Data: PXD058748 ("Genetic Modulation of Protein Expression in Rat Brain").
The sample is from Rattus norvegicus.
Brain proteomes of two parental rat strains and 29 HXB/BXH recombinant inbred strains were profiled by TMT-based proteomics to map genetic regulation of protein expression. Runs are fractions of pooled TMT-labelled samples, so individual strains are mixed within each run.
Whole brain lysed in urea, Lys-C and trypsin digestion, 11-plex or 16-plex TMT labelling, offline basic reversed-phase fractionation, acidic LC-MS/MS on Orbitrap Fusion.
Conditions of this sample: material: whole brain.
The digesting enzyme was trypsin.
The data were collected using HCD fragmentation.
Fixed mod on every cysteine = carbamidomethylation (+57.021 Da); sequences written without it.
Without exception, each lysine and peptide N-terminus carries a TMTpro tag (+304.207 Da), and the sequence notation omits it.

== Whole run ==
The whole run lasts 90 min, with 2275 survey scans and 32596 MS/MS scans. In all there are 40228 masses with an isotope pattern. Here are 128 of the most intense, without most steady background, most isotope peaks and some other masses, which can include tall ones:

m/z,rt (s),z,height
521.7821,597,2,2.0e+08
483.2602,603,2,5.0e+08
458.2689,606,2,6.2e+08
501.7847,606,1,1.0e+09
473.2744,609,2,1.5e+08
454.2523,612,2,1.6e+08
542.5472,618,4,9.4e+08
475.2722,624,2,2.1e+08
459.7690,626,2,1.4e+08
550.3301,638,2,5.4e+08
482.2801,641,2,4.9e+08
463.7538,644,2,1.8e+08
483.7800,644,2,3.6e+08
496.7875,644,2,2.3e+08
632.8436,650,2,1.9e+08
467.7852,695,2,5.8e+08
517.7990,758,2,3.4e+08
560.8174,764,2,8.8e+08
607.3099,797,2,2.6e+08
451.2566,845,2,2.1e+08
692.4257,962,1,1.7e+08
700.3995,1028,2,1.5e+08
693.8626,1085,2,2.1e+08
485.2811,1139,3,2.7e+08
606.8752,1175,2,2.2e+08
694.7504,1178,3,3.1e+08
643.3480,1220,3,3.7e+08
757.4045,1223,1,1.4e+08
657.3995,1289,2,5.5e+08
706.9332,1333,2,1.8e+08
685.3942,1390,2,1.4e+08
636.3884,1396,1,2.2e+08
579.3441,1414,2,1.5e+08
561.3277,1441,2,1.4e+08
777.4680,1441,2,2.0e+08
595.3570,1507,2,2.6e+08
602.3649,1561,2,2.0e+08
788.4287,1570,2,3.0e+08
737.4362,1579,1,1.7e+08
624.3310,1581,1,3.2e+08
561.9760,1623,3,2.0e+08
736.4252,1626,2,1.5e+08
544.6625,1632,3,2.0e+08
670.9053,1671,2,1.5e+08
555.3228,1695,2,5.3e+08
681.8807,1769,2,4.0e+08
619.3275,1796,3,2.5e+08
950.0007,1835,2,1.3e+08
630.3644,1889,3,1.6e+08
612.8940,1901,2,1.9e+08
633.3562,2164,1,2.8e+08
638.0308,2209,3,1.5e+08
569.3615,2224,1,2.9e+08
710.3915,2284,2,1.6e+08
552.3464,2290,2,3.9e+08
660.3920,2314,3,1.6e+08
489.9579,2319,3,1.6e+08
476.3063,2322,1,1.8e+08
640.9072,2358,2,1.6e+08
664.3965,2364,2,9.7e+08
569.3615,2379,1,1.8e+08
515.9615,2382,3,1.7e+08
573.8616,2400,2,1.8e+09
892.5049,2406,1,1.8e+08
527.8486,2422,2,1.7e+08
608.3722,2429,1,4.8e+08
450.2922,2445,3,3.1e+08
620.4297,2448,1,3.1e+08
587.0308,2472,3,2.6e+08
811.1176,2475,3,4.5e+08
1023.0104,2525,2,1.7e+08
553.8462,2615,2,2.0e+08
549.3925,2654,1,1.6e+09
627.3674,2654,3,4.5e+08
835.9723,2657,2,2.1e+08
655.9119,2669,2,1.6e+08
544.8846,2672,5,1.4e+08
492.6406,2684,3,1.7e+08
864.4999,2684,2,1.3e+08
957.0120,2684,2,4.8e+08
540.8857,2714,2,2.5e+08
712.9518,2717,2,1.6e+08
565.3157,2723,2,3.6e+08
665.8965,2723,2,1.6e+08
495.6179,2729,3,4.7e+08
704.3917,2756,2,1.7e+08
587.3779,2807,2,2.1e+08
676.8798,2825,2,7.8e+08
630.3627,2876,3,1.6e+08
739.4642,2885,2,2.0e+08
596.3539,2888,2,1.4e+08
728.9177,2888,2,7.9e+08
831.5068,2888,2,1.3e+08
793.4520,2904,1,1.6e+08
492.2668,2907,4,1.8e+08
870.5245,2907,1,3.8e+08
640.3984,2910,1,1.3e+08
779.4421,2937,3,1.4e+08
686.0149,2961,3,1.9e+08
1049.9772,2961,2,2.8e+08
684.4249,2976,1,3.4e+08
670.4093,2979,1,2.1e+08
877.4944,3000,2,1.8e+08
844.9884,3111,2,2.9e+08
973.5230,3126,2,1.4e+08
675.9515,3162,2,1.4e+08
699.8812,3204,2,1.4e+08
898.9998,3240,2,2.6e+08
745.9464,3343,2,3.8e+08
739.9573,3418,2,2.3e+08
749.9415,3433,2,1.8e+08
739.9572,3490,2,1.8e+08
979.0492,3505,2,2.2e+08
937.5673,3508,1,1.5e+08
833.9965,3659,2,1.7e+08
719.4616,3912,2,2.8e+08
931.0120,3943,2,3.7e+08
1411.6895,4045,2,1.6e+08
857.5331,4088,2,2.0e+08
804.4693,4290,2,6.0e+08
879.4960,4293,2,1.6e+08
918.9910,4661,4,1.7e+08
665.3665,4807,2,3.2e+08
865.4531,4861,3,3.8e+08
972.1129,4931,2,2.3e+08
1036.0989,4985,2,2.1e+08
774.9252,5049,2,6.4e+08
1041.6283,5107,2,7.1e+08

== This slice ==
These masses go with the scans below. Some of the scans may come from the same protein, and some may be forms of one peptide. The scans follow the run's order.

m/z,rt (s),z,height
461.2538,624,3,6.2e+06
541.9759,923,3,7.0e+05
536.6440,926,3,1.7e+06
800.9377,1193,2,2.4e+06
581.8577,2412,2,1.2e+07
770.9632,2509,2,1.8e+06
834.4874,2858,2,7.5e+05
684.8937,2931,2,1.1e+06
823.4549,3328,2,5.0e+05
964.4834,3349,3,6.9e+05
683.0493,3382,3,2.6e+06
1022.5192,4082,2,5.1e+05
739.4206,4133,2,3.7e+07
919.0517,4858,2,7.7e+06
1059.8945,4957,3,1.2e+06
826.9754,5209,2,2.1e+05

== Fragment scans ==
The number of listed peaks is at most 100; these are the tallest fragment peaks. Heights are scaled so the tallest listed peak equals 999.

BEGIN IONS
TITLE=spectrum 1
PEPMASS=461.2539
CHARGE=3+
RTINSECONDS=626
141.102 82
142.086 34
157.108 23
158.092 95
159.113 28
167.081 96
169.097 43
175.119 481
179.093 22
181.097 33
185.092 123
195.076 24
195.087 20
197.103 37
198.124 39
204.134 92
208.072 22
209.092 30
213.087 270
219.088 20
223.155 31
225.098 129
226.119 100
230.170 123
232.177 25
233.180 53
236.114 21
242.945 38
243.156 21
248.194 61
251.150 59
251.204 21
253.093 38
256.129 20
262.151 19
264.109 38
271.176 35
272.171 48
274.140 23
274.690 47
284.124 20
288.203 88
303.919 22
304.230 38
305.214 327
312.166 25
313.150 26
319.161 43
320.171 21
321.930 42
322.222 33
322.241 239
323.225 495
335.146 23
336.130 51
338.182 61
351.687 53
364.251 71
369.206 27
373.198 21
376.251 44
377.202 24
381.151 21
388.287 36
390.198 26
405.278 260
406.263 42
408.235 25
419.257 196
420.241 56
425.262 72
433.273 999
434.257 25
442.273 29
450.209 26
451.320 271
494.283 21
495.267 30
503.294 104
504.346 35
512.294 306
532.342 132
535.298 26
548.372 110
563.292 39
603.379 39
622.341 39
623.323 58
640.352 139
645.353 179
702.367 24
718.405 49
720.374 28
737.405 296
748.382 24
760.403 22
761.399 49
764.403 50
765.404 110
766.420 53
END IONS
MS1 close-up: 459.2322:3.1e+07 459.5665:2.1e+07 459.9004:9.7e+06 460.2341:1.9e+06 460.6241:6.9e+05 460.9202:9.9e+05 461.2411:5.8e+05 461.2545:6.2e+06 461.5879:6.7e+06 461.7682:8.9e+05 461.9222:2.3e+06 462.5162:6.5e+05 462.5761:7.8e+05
Peptide call: QPDPQSHLR, very high
From: Calpastatin (Cast, P27321)
Marked peaks: y1 = 175.12, y2 = 288.20, y3 = 425.26, y4 = 512.29, y5 = 640.35, y6 = 737.41, y6²⁺ = 369.21, b1 = 433.27, b3 = 645.35, y1-H2O = 157.11, y1-NH3 = 158.09, y2-NH3 = 271.18, y3-NH3 = 408.24, y4-H2O = 494.28, y4-NH3 = 495.27, y5-H2O = 622.34, y5-NH3 = 623.32, y5-NH3²⁺ = 312.17, y6-NH3 = 720.37, a1 = 405.28, int(PQS) = 313.15, int(SHL-H2O) = 320.17, int(SHL) = 338.18, int(PQSH) = 450.21, int(PQSHL) = 563.29, whole tag = 305.21

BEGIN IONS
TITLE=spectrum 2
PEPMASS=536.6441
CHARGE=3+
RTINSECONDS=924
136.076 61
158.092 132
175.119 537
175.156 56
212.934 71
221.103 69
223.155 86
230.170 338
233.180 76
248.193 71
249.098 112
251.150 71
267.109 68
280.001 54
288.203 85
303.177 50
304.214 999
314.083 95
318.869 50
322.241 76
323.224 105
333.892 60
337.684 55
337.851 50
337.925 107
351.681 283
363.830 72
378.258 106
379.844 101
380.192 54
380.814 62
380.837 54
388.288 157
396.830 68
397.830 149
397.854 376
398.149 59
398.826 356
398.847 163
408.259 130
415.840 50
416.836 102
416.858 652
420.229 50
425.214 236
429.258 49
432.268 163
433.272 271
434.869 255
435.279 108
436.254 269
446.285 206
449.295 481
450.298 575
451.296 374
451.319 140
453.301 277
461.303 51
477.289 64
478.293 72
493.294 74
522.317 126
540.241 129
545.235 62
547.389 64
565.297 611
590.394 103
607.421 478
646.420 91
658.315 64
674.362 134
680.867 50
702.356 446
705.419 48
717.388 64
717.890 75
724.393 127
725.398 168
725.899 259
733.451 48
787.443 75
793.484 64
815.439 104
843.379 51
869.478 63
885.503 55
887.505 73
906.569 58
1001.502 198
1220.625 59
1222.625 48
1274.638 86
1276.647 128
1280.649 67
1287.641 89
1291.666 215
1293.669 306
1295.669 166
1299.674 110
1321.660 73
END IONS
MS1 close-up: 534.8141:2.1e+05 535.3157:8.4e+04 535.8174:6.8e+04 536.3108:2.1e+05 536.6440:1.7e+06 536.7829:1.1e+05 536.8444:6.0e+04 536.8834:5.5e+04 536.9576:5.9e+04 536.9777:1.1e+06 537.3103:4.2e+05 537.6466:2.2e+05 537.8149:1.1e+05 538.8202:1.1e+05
Peptide call: MEHIADKR, very high
From: ATP-sensitive inward rectifier potassium channel 10 (Kcnj10, P49655)
Marked peaks: y1 = 175.12, y2 = 607.42, y2²⁺ = 304.21, y4 = 793.48, y5 = 906.57, y6²⁺ = 522.32, b1 = 436.25, b2 = 565.30, b3 = 702.36, b3²⁺ = 351.68, b4 = 815.44, b6 = 1001.50, y1-NH3 = 158.09, y2-NH3 = 590.39, y3-NH3 = 705.42, a1 = 408.26, a3 = 674.36, a4 = 787.44, int(EHI) = 380.19

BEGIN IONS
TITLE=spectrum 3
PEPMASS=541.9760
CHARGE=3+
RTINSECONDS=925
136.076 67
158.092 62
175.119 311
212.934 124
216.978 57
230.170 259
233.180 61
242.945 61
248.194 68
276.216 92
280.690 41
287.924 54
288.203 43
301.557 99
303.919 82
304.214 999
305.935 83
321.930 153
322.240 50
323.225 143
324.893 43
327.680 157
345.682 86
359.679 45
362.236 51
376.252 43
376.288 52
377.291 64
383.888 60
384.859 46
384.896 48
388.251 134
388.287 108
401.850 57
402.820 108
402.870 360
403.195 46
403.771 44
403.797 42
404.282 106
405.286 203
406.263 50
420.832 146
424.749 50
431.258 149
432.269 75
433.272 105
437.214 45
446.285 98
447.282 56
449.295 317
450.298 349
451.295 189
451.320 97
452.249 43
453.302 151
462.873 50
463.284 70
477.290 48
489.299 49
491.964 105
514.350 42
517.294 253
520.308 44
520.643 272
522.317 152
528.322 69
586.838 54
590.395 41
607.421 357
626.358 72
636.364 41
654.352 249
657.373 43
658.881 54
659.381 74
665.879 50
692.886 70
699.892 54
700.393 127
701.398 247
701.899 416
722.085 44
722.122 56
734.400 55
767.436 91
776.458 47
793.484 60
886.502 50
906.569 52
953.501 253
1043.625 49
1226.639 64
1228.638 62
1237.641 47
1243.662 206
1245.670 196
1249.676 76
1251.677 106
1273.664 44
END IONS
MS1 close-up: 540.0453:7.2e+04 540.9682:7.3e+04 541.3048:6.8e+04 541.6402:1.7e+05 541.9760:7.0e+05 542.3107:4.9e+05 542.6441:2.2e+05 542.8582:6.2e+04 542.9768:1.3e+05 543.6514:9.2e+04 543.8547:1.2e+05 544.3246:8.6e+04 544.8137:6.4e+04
Compared with scan 2, the neutral mass is about 16.00 Da heavier. Shared peaks include that scan's y1, y2, y2²⁺, y4, y5 and y6²⁺. Moved by the same mass, divided by the ion's charge: scan 2's b1 to 452.25, b3²⁺ to 359.68.
Peptide call: M[Oxidation]EHIADKR, very high
From: ATP-sensitive inward rectifier potassium channel 10 (Kcnj10, P49655)
Marked peaks: y1 = 175.12, y2 = 607.42, y2²⁺ = 304.21, y4 = 793.48, y5 = 906.57, y6 = 1043.63, y6²⁺ = 522.32, y7²⁺ = 586.84, b1 = 452.25, b3²⁺ = 359.68, y1-NH3 = 158.09, y2-NH3 = 590.40, y4-NH3 = 776.46, b2-CH4SO = 517.29, b3-CH4SO = 654.35, b4-CH4SO = 767.44, b6-CH4SO = 953.50, precursor-CH4SO³⁺ = 520.64

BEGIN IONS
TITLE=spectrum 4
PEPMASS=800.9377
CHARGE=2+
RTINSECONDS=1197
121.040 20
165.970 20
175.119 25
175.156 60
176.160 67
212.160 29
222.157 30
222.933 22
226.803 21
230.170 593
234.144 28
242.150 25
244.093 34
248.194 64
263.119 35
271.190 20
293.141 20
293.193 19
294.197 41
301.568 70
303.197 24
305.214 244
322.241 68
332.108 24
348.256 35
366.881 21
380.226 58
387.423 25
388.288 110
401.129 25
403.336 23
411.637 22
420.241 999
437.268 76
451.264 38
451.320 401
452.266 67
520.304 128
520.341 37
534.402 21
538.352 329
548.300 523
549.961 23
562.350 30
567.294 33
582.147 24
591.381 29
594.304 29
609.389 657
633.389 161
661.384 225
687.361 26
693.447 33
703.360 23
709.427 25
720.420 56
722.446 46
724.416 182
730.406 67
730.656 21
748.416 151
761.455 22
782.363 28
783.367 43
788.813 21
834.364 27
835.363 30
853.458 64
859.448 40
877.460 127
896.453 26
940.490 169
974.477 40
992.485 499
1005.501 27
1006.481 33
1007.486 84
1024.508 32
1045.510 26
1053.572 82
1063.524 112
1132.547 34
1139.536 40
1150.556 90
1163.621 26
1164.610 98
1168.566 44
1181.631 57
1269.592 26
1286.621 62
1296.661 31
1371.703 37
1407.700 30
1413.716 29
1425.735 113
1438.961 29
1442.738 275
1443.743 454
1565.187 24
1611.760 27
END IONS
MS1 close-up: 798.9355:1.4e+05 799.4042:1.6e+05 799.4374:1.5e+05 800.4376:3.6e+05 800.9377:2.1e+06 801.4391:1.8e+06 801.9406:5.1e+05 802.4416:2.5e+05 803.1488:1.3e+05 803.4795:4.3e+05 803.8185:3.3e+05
Peptide call: DQLSEDASK, very high
From: Secretogranin-2 (Scg2, P10362)
Marked peaks: y1 = 451.32, y2 = 538.35, y3 = 609.39, y4 = 724.42, y5 = 853.46, y6 = 940.49, y7 = 1053.57, y8 = 1181.63, b1 = 420.24, b2 = 548.30, b3 = 661.38, b4 = 748.42, b5 = 877.46, b6 = 992.49, b7 = 1063.52, b8 = 1150.56, y2-H2O = 520.34, y3-H2O = 591.38, y8-H2O = 1163.62, y8-NH3 = 1164.61, b4-H2O = 730.41, b5-H2O = 859.45, b6-H2O = 974.48, b7-H2O = 1045.51, b8-H2O = 1132.55, a2 = 520.30, a3 = 633.39, a4 = 720.42, int(QL) = 242.15, int(SED) = 332.11, whole tag = 305.21

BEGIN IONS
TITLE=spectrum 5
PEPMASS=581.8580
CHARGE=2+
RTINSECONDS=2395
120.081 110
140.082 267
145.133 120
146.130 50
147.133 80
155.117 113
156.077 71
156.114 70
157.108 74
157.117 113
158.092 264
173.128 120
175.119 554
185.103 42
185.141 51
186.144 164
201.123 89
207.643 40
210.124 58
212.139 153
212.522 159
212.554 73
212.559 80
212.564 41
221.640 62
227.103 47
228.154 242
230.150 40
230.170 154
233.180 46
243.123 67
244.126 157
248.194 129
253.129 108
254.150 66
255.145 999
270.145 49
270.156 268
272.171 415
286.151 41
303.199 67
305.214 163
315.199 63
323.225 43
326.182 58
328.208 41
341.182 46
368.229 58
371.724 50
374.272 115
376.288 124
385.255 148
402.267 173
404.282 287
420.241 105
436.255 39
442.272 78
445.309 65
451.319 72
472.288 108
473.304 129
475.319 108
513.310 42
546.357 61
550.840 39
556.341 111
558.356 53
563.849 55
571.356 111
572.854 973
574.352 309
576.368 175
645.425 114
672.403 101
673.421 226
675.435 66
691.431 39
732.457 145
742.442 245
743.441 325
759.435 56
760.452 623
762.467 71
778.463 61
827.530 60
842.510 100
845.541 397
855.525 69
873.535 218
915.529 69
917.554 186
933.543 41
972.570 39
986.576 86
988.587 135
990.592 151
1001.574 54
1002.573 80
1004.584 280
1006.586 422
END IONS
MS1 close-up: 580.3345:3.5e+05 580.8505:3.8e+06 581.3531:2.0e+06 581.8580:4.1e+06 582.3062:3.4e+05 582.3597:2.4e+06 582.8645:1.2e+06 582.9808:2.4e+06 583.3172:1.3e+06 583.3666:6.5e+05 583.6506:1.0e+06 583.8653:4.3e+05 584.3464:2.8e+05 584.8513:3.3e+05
Peptide call: VSTVSLPR, very high
From: Cationic trypsin-3 (Try3, P08426) (or a close relative)
Marked peaks: y1 = 175.12, y2 = 272.17, y3 = 385.26, y4 = 472.29, y5 = 571.36, y6 = 672.40, y7 = 759.44, b1 = 404.28, b4 = 691.43, b5 = 778.46, y1-H2O = 157.11, y1-NH3 = 158.09, y2-NH3 = 255.15, y3-NH3 = 368.23, b2-H2O = 473.30, b3-H2O = 574.35, b4-H2O = 673.42, b5-H2O = 760.45, b6-H2O = 873.54, a1 = 376.29, precursor-H2O²⁺ = 572.85, int(TV-CO) = 173.13, int(TV) = 201.12, whole tag = 305.21

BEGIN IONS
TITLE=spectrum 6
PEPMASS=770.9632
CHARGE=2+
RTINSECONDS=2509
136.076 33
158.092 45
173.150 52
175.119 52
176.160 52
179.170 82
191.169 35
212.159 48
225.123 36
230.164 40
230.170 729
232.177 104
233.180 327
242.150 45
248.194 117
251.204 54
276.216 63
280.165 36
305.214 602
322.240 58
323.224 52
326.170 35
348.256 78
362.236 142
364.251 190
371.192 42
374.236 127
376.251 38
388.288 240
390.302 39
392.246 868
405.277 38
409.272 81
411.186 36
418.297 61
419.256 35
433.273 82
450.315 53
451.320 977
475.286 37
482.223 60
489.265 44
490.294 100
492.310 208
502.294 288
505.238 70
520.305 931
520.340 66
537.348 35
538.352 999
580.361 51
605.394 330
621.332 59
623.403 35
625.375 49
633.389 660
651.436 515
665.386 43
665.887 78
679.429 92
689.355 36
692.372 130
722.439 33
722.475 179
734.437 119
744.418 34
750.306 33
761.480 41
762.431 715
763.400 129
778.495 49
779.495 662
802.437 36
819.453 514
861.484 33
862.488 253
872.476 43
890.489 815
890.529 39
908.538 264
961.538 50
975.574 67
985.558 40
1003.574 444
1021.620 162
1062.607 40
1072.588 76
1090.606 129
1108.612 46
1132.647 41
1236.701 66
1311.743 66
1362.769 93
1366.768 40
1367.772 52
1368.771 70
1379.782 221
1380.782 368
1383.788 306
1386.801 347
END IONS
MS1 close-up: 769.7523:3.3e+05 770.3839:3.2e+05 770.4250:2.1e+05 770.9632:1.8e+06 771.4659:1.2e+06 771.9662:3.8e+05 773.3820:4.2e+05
Peptide call: SQLEGALSK, very high
From: Spectrin repeat containing nuclear envelope protein 1 (Syne1, A0ABK0LEP2)
Marked peaks: y1 = 451.32, y2 = 538.35, y3 = 651.44, y4 = 722.48, y5 = 779.50, y6 = 908.54, y7 = 1021.62, b1 = 392.25, b2 = 520.31, b3 = 633.39, b4 = 762.43, b5 = 819.45, b6 = 890.49, b7 = 1003.57, b8 = 1090.61, y2-H2O = 520.34, y5-H2O = 761.48, y6-H2O = 890.53, y8-NH3 = 1132.65, b2-H2O = 502.29, b4-H2O = 744.42, b6-H2O = 872.48, b7-H2O = 985.56, b8-H2O = 1072.59, a1 = 364.25, a2 = 492.31, a3 = 605.39, a4 = 734.44, a7 = 975.57, a8 = 1062.61, int(QL) = 242.15, int(QLE) = 371.19, whole tag = 305.21

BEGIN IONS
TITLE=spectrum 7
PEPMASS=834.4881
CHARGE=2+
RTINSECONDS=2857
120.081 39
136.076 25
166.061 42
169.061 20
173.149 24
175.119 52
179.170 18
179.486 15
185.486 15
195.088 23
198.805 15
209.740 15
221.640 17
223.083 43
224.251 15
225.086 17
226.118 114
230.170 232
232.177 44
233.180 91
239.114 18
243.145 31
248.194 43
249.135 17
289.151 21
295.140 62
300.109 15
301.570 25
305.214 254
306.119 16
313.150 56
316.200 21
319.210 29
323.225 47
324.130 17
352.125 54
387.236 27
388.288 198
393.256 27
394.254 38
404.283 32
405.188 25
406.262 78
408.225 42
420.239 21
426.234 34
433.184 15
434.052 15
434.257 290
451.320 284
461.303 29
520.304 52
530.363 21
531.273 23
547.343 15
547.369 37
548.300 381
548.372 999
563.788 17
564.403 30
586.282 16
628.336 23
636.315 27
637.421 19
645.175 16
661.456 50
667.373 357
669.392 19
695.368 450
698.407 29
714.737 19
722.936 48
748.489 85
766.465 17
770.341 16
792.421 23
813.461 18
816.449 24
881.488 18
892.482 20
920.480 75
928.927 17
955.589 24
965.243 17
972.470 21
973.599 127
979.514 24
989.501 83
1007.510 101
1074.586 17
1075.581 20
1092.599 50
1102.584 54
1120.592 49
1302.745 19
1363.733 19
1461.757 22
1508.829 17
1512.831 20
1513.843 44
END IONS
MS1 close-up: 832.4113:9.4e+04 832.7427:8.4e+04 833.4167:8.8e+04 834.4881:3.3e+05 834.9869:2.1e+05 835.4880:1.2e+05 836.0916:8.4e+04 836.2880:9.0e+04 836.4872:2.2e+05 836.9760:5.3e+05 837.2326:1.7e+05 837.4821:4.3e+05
Peptide call: ENFPQSLPK, very high
From: Phosphatidylinositol 4,5-bisphosphate 3-kinase catalytic subunit beta isoform (Pik3cb, Q9Z1L0)
Marked peaks: y1 = 451.32, y2 = 548.37, y3 = 661.46, y4 = 748.49, y6 = 973.60, b1 = 434.26, b2 = 548.30, b3 = 695.37, b4 = 792.42, b5 = 920.48, b6 = 1007.51, b7 = 1120.59, y2-H2O = 530.36, y6-H2O = 955.59, b2-NH3 = 531.27, b6-H2O = 989.50, b7-H2O = 1102.58, a1 = 406.26, a2 = 520.30, a3 = 667.37, a5 = 892.48, a6 = 979.51, a7 = 1092.60, int(PQ) = 226.12, int(PQS-H2O) = 295.14, int(PQS) = 313.15, int(PQSL) = 426.23, imm F = 120.08, whole tag = 305.21

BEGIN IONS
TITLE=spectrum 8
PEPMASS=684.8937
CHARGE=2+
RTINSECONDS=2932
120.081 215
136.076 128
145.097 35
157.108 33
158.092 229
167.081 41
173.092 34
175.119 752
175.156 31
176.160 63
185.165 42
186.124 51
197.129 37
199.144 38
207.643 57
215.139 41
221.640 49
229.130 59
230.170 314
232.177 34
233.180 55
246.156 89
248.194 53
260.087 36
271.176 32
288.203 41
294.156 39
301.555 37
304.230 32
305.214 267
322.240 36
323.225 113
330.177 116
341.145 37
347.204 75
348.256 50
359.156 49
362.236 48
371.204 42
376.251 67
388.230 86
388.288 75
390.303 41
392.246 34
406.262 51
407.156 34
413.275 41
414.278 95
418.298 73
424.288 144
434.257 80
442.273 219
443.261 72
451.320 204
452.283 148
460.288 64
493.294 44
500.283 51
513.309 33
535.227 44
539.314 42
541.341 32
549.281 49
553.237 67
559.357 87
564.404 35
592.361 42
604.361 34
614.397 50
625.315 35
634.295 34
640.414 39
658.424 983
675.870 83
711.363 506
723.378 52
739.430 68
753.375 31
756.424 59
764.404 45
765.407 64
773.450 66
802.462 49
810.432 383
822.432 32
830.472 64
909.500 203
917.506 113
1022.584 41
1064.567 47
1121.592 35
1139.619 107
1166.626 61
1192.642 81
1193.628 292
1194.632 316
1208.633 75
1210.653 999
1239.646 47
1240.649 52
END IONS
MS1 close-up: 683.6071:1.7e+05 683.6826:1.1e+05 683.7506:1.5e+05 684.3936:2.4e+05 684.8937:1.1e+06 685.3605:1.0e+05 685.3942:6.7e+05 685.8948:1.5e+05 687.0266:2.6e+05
Peptide call: FSGDVVLTAR, very high
From: Carbonyl reductase [NADPH] 3 (Cbr3, B2GV72)
Marked peaks: y1 = 175.12, y2 = 246.16, y3 = 347.20, y4 = 460.29, y5 = 559.36, y6 = 658.42, y7 = 773.45, y8 = 830.47, y9 = 917.51, b1 = 452.28, b2 = 539.31, b4 = 711.36, b5 = 810.43, b6 = 909.50, b7 = 1022.58, y1-H2O = 157.11, y1-NH3 = 158.09, y2-NH3 = 229.13, y3-NH3 = 330.18, y4-H2O = 442.27, y4-NH3 = 443.26, y5-H2O = 541.34, y5-H2O²⁺ = 271.18, y6-H2O = 640.41, y7-NH3 = 756.42, a1 = 424.29, int(TA-CO) = 145.10, int(TA) = 173.09, int(LT-H2O) = 197.13, int(VV) = 199.14, int(LT) = 215.14, int(SGD) = 260.09, int(SGDV) = 359.16, int(VVLT) = 413.28, imm F = 120.08, whole tag = 305.21

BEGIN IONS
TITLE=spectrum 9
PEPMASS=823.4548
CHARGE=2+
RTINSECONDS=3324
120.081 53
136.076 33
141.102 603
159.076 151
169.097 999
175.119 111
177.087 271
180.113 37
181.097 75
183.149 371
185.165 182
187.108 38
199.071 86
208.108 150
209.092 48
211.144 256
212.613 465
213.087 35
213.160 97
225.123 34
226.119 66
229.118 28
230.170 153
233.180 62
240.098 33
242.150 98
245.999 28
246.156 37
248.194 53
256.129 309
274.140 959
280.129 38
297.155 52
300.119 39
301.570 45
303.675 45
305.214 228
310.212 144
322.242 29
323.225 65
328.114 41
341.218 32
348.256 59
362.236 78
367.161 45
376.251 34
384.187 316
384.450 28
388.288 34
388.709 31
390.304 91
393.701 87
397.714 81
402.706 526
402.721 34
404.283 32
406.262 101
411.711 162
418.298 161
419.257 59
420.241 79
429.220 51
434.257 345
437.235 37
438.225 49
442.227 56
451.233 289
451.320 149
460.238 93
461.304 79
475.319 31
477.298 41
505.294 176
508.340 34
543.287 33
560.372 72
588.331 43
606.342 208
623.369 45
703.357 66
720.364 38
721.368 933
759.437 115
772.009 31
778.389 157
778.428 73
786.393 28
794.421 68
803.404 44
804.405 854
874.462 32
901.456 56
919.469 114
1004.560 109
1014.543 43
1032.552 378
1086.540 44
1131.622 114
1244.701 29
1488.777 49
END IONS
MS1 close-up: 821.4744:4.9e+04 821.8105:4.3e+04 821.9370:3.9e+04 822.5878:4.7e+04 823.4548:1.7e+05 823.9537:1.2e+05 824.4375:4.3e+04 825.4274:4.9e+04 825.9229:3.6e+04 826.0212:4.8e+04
Peptide call: GVVPDDAVETLAR, high
From: Calpastatin (Cast, P27321)
Marked peaks: y1 = 175.12, y2 = 246.16, y7 = 759.44, y8 = 874.46, y10 = 1086.54, b1 = 362.24, b2 = 461.30, b3 = 560.37, y8-NH3²⁺ = 429.22, whole tag = 305.21

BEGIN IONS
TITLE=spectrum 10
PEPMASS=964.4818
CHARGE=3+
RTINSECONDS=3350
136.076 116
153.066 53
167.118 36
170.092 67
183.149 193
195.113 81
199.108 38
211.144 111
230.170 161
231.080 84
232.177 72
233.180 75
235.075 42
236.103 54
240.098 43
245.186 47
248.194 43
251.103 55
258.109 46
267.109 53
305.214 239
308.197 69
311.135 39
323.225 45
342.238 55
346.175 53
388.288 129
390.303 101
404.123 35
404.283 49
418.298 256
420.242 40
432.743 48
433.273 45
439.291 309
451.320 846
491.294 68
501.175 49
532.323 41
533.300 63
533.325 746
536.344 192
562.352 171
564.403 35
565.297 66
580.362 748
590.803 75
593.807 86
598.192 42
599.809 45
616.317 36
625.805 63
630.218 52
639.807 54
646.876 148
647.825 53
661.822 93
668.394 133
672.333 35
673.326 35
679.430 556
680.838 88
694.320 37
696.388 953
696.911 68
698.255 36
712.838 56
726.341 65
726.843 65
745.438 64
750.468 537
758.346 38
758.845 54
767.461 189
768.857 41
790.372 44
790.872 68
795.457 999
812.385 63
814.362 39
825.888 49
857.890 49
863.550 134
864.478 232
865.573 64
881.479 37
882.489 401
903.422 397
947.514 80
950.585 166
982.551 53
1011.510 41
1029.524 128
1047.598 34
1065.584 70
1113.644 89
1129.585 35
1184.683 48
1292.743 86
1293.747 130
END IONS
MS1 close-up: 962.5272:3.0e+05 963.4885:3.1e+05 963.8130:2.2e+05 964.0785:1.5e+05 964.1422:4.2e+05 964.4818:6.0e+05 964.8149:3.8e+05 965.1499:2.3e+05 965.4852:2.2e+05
Peptide call: LDYVSM[Oxidation]M[Oxidation]CNEQAYSLAVEK, high
From: NADH dehydrogenase [ubiquinone] iron-sulfur protein 2, mitochondrial (Ndufs2, Q641Y2)
Marked peaks: y1 = 451.32, y2 = 580.36, y3 = 679.43, y4 = 750.47, y5 = 863.55, y6 = 950.59, y7 = 1113.64, y8 = 1184.68, b1 = 418.30, b2 = 533.33, b3 = 696.39, b4 = 795.46, b5 = 882.49, b6 = 1029.52, y2-H2O = 562.35, b5-H2O = 864.48, b6-H2O = 1011.51, a1 = 390.30, a3 = 668.39, a4 = 767.46, int(SM[Oxidation]) = 235.08, int(EQ-H2O) = 240.10, int(YS) = 251.10, int(EQ) = 258.11, int(CNE) = 404.12, imm Y = 136.08, whole tag = 305.21

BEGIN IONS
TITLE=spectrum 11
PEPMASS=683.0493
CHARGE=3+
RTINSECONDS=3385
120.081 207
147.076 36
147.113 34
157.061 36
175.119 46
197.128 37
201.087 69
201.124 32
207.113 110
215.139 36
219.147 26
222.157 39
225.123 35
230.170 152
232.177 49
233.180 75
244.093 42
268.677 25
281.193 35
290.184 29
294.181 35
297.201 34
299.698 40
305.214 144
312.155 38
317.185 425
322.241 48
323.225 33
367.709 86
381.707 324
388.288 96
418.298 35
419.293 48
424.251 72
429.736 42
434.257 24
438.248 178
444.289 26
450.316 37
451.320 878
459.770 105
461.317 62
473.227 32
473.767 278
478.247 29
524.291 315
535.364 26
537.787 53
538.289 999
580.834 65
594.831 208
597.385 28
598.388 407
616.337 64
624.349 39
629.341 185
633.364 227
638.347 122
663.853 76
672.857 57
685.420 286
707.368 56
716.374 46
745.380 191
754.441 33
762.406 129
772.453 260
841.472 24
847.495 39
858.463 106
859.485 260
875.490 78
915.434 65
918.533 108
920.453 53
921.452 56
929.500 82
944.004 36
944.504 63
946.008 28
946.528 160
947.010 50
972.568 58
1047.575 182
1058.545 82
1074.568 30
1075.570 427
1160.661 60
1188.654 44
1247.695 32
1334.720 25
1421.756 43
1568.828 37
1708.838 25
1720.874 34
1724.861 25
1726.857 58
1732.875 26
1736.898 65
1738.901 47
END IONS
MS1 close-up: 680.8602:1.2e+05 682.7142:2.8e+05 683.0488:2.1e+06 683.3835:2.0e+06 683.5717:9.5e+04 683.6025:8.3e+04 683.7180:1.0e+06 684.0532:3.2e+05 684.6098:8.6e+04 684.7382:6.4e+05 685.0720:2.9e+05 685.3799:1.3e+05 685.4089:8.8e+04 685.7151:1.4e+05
Peptide call: RGDELAELSSSFK, very high
From: Spectrin repeat containing nuclear envelope protein 1 (Syne1, A0ABK0LEP2)
Marked peaks: y1 = 451.32, y2 = 598.39, y2²⁺ = 299.70, y3 = 685.42, y4 = 772.45, y5 = 859.49, y6 = 972.57, b1 = 461.32, b3 = 633.36, b3²⁺ = 317.19, b4 = 762.41, b4²⁺ = 381.71, b5 = 875.49, b5²⁺ = 438.25, b6 = 946.53, b6²⁺ = 473.77, b7 = 1075.57, b7²⁺ = 538.29, b8 = 1188.65, b8²⁺ = 594.83, b9²⁺ = 638.35, y4-H2O = 754.44, y5-H2O = 841.47, b3-NH3 = 616.34, b4-NH3 = 745.38, b5-NH3 = 858.46, b5-NH3²⁺ = 429.74, b6-NH3 = 929.50, b7-NH3 = 1058.55, b9-H2O²⁺ = 629.34, b10-H2O²⁺ = 672.86, b11-H2O²⁺ = 716.37, a5 = 847.50, a6 = 918.53, a7 = 1047.58, a8 = 1160.66, int(AE) = 201.09, int(LS) = 201.12, imm F = 120.08, whole tag = 305.21

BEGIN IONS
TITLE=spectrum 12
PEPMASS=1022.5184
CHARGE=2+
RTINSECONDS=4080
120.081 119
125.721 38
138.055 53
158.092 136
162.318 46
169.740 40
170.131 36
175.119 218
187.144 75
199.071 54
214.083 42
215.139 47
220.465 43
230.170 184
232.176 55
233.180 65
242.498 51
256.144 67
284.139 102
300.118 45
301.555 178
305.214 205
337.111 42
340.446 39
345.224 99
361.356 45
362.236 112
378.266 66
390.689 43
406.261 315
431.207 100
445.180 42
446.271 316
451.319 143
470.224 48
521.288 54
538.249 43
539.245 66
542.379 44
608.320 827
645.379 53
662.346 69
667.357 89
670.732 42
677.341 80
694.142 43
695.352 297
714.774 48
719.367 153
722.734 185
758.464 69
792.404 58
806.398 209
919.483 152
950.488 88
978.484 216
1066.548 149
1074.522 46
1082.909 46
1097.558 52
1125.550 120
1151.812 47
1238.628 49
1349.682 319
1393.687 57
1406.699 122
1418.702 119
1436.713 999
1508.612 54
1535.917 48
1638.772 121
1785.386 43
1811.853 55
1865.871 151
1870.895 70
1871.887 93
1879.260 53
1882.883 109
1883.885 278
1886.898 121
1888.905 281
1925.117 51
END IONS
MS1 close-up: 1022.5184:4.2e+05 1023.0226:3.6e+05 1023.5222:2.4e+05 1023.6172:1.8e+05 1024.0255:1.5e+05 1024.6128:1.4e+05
Peptide call: TSDSPWFLSGSETLGR, very high
From: E3 ubiquitin-protein ligase UBR5 (Ubr5, Q62671)
Marked peaks: y1 = 175.12, y3 = 345.22, y4 = 446.27, y6 = 662.35, y7 = 719.37, y8 = 806.40, y9 = 919.48, y10 = 1066.55, y12 = 1349.68, y13 = 1436.71, y15 = 1638.77, b1 = 406.26, b3 = 608.32, b4 = 695.35, b5 = 792.40, b6 = 978.48, b7 = 1125.55, b8 = 1238.63, y1-NH3 = 158.09, y13-H2O = 1418.70, b4-H2O = 677.34, a1 = 378.27, a4 = 667.36, a6 = 950.49, a7 = 1097.56, int(TL-CO) = 187.14, int(TL) = 215.14, int(PW-CO) = 256.14, int(PW) = 284.14, int(DSP) = 300.12, int(PWF) = 431.21, imm F = 120.08, whole tag = 305.21

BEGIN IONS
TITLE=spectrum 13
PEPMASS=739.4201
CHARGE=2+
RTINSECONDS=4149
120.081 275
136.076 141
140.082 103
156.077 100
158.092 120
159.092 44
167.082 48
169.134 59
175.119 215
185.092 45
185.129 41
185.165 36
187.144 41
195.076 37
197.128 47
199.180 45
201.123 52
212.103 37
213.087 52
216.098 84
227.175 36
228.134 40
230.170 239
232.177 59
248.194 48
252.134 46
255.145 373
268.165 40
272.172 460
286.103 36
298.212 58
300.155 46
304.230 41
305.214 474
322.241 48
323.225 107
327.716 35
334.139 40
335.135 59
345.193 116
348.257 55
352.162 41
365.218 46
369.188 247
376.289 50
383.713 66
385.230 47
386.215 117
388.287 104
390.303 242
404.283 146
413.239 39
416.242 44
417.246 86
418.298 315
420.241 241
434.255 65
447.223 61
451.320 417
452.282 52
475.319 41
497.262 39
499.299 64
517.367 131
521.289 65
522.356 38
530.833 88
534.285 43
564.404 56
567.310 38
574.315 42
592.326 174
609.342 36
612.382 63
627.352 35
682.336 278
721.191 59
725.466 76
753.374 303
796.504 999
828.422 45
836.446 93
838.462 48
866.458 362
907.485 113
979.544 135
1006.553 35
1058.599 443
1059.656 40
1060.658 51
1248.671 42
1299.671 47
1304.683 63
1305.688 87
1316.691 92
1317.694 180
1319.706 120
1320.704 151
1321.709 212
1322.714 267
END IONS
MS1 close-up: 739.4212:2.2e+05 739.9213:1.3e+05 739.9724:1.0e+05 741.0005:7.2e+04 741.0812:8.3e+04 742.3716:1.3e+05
Peptide call: DFDALLINPR, very high
From: Guanine deaminase (Gda, Q9WTT6)
Marked peaks: y1 = 175.12, y2 = 272.17, y3 = 386.22, y4 = 499.30, y5 = 612.38, y6 = 725.47, y7 = 796.50, y9 = 1058.60, b1 = 420.24, b2 = 567.31, b3 = 682.34, b4 = 753.37, b5 = 866.46, b6 = 979.54, y1-NH3 = 158.09, y2-NH3 = 255.15, y3-NH3 = 369.19, y9-NH3²⁺ = 521.29, a5 = 838.46, int(AL) = 185.13, int(LL-CO) = 199.18, int(NP) = 212.10, int(LL) = 227.18, int(IN) = 228.13, int(ALL) = 298.21, int(DAL) = 300.16, int(FDA) = 334.14, int(DALL) = 413.24, int(FDAL) = 447.22, imm F = 120.08, whole tag = 305.21

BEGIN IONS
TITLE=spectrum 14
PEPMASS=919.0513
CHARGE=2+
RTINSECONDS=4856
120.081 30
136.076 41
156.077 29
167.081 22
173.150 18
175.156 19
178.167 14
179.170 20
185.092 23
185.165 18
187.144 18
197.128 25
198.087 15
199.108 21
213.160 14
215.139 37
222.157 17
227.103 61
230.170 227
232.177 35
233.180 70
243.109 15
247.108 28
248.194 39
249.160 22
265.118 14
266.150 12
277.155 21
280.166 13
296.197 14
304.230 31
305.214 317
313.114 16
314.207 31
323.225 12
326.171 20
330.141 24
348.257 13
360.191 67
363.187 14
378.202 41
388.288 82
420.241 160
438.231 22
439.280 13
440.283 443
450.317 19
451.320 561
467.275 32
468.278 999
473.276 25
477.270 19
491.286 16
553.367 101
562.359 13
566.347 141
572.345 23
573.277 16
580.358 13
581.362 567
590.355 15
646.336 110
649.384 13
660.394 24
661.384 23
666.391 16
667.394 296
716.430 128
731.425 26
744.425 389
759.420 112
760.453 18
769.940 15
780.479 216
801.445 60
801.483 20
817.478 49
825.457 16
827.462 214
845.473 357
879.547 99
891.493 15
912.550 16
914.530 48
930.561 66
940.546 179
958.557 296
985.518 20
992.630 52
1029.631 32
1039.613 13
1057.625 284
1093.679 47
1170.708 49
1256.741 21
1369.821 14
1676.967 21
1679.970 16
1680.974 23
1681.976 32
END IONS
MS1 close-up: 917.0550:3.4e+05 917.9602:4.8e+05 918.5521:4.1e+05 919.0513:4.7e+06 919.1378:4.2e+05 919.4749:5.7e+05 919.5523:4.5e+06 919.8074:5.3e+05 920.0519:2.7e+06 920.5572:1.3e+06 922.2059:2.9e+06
Peptide call: YLYTLVITDK, very high
From: Large ribosomal subunit protein eL38 (Rpl38, P63174)
Marked peaks: y1 = 451.32, y2 = 566.35, y3 = 667.39, y4 = 780.48, y5 = 879.55, y6 = 992.63, y7 = 1093.68, y8 = 1256.74, y9 = 1369.82, b1 = 468.28, b2 = 581.36, b3 = 744.43, b4 = 845.47, b5 = 958.56, b6 = 1057.63, b7 = 1170.71, y3-H2O = 649.38, b4-H2O = 827.46, b5-H2O = 940.55, b6-H2O = 1039.61, a2 = 553.37, a3 = 716.43, a4 = 817.48, a5 = 930.56, a6 = 1029.63, int(LV-CO) = 185.17, int(TL-CO) = 187.14, int(TL-H2O) = 197.13, int(LV) = 213.16, int(TL) = 215.14, int(YT-H2O) = 247.11, int(LY-CO) = 249.16, int(YT) = 265.12, int(LY) = 277.16, int(TLV-H2O) = 296.20, int(TLV) = 314.21, int(LYT-H2O) = 360.19, int(LYT) = 378.20, int(YTLV) = 477.27, int(LYTL) = 491.29, imm Y = 136.08, whole tag = 305.21

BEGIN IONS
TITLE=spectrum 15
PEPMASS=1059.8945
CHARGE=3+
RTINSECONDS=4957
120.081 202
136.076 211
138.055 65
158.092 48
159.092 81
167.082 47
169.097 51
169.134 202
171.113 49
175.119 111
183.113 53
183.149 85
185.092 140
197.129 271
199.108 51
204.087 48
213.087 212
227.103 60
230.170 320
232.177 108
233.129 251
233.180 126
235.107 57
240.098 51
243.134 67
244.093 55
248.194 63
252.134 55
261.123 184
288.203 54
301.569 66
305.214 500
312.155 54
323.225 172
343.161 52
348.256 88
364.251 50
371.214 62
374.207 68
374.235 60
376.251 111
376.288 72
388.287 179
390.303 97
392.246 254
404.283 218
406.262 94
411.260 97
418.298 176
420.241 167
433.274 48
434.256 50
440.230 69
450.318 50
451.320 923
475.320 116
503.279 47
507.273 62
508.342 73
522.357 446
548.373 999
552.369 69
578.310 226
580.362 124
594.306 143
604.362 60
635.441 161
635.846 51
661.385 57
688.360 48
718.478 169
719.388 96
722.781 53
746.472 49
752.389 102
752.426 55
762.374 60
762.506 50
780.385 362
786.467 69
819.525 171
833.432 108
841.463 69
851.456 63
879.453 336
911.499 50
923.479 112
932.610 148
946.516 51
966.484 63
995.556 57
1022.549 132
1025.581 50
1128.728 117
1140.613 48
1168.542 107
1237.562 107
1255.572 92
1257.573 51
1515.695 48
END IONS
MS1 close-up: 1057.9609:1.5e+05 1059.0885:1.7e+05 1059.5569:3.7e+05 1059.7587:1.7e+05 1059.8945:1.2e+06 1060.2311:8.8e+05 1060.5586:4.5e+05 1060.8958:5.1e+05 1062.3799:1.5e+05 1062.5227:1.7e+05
Peptide call: DSSWVSSDSPYLLEDPVLM[Oxidation]TIAK, high
From: Aldo-keto reductase family 1 member C15 (Akr1c15, D3ZF77)
Marked peaks: y1 = 451.32, y2 = 522.36, y3 = 635.44, b1 = 420.24, b2 = 507.27, b3 = 594.31, b4 = 780.39, b5 = 879.45, b6 = 966.48, b8 = 1168.54, b9 = 1255.57, b11 = 1515.70, y4-H2O = 718.48, y5-CH4SO = 819.53, y6-CH4SO = 932.61, y8-CH4SO = 1128.73, b4-H2O = 762.37, b9-H2O = 1237.56, a1 = 392.25, a4 = 752.39, a5 = 851.46, int(DPV) = 312.16, int(PYL) = 374.21, imm Y = 136.08, imm W = 159.09, whole tag = 305.21

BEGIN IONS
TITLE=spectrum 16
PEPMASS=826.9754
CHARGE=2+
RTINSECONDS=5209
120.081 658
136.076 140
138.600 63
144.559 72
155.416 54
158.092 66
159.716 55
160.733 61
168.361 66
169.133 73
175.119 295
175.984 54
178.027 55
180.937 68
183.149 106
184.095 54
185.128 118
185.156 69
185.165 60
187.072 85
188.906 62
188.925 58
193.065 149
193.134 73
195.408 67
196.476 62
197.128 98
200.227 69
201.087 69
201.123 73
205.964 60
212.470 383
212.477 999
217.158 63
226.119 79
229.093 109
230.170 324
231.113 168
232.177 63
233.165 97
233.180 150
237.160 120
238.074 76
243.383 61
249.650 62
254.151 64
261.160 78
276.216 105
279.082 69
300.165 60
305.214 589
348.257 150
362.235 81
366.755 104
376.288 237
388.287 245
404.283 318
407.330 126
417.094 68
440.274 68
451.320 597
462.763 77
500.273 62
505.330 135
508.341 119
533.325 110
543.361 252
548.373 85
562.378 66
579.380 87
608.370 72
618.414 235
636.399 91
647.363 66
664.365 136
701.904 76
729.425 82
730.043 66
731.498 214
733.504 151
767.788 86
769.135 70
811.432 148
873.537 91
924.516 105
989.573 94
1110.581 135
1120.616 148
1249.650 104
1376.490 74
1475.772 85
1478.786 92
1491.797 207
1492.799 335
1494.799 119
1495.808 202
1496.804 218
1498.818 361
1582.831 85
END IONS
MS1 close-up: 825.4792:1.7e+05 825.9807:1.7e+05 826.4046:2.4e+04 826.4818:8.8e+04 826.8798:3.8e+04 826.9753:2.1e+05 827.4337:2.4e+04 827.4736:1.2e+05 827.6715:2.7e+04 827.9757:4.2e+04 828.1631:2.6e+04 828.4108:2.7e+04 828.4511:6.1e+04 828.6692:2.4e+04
Peptide call: VEMFLGELLAAR, very high
From: Spectrin repeat containing nuclear envelope protein 1 (Syne1, A0ABK0LEP2)
Marked peaks: y1 = 175.12, y5 = 543.36, y7 = 729.43, y9 = 989.57, y10 = 1120.62, y11 = 1249.65, b1 = 404.28, b2 = 533.33, b3 = 664.37, b4 = 811.43, b5 = 924.52, b7 = 1110.58, y1-NH3 = 158.09, y3-NH3 = 300.17, a1 = 376.29, a2 = 505.33, imm F = 120.08, whole tag = 305.21

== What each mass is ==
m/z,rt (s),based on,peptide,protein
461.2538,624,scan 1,QPDPQSHLR,Cast
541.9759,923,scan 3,M[Oxidation]EHIADKR,Kcnj10
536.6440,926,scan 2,MEHIADKR,Kcnj10
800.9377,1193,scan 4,DQLSEDASK,Scg2
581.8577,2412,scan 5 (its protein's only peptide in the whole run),VSTVSLPR,Try3 (or a close relative) (rests on one peptide)
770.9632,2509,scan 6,SQLEGALSK,Syne1
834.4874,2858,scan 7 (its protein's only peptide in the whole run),ENFPQSLPK,Pik3cb (rests on one peptide)
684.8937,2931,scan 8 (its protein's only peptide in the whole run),FSGDVVLTAR,Cbr3 (rests on one peptide)
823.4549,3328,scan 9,GVVPDDAVETLAR,Cast
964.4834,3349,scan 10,LDYVSM[Oxidation]M[Oxidation]CNEQAYSLAVEK,Ndufs2
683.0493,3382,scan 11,RGDELAELSSSFK,Syne1
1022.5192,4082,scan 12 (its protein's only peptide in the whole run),TSDSPWFLSGSETLGR,Ubr5 (rests on one peptide)
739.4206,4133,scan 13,DFDALLINPR,Gda
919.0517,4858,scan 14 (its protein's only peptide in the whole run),YLYTLVITDK,Rpl38 (rests on one peptide)
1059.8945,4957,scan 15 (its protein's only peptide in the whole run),DSSWVSSDSPYLLEDPVLM[Oxidation]TIAK,Akr1c15 (rests on one peptide)
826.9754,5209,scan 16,VEMFLGELLAAR,Syne1

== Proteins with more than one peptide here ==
- Scans 1 and 9: 2 peptides of Calpastatin (Cast, P27321). These scans cover residues 339-347 and 432-444 of its 713 residues.
- Scans 6, 11 and 16: 3 peptides of Spectrin repeat containing nuclear envelope protein 1 (Syne1, A0ABK0LEP2). These scans cover residues 1193-1205, 2548-2559 and 3370-3378 of its 8820 residues.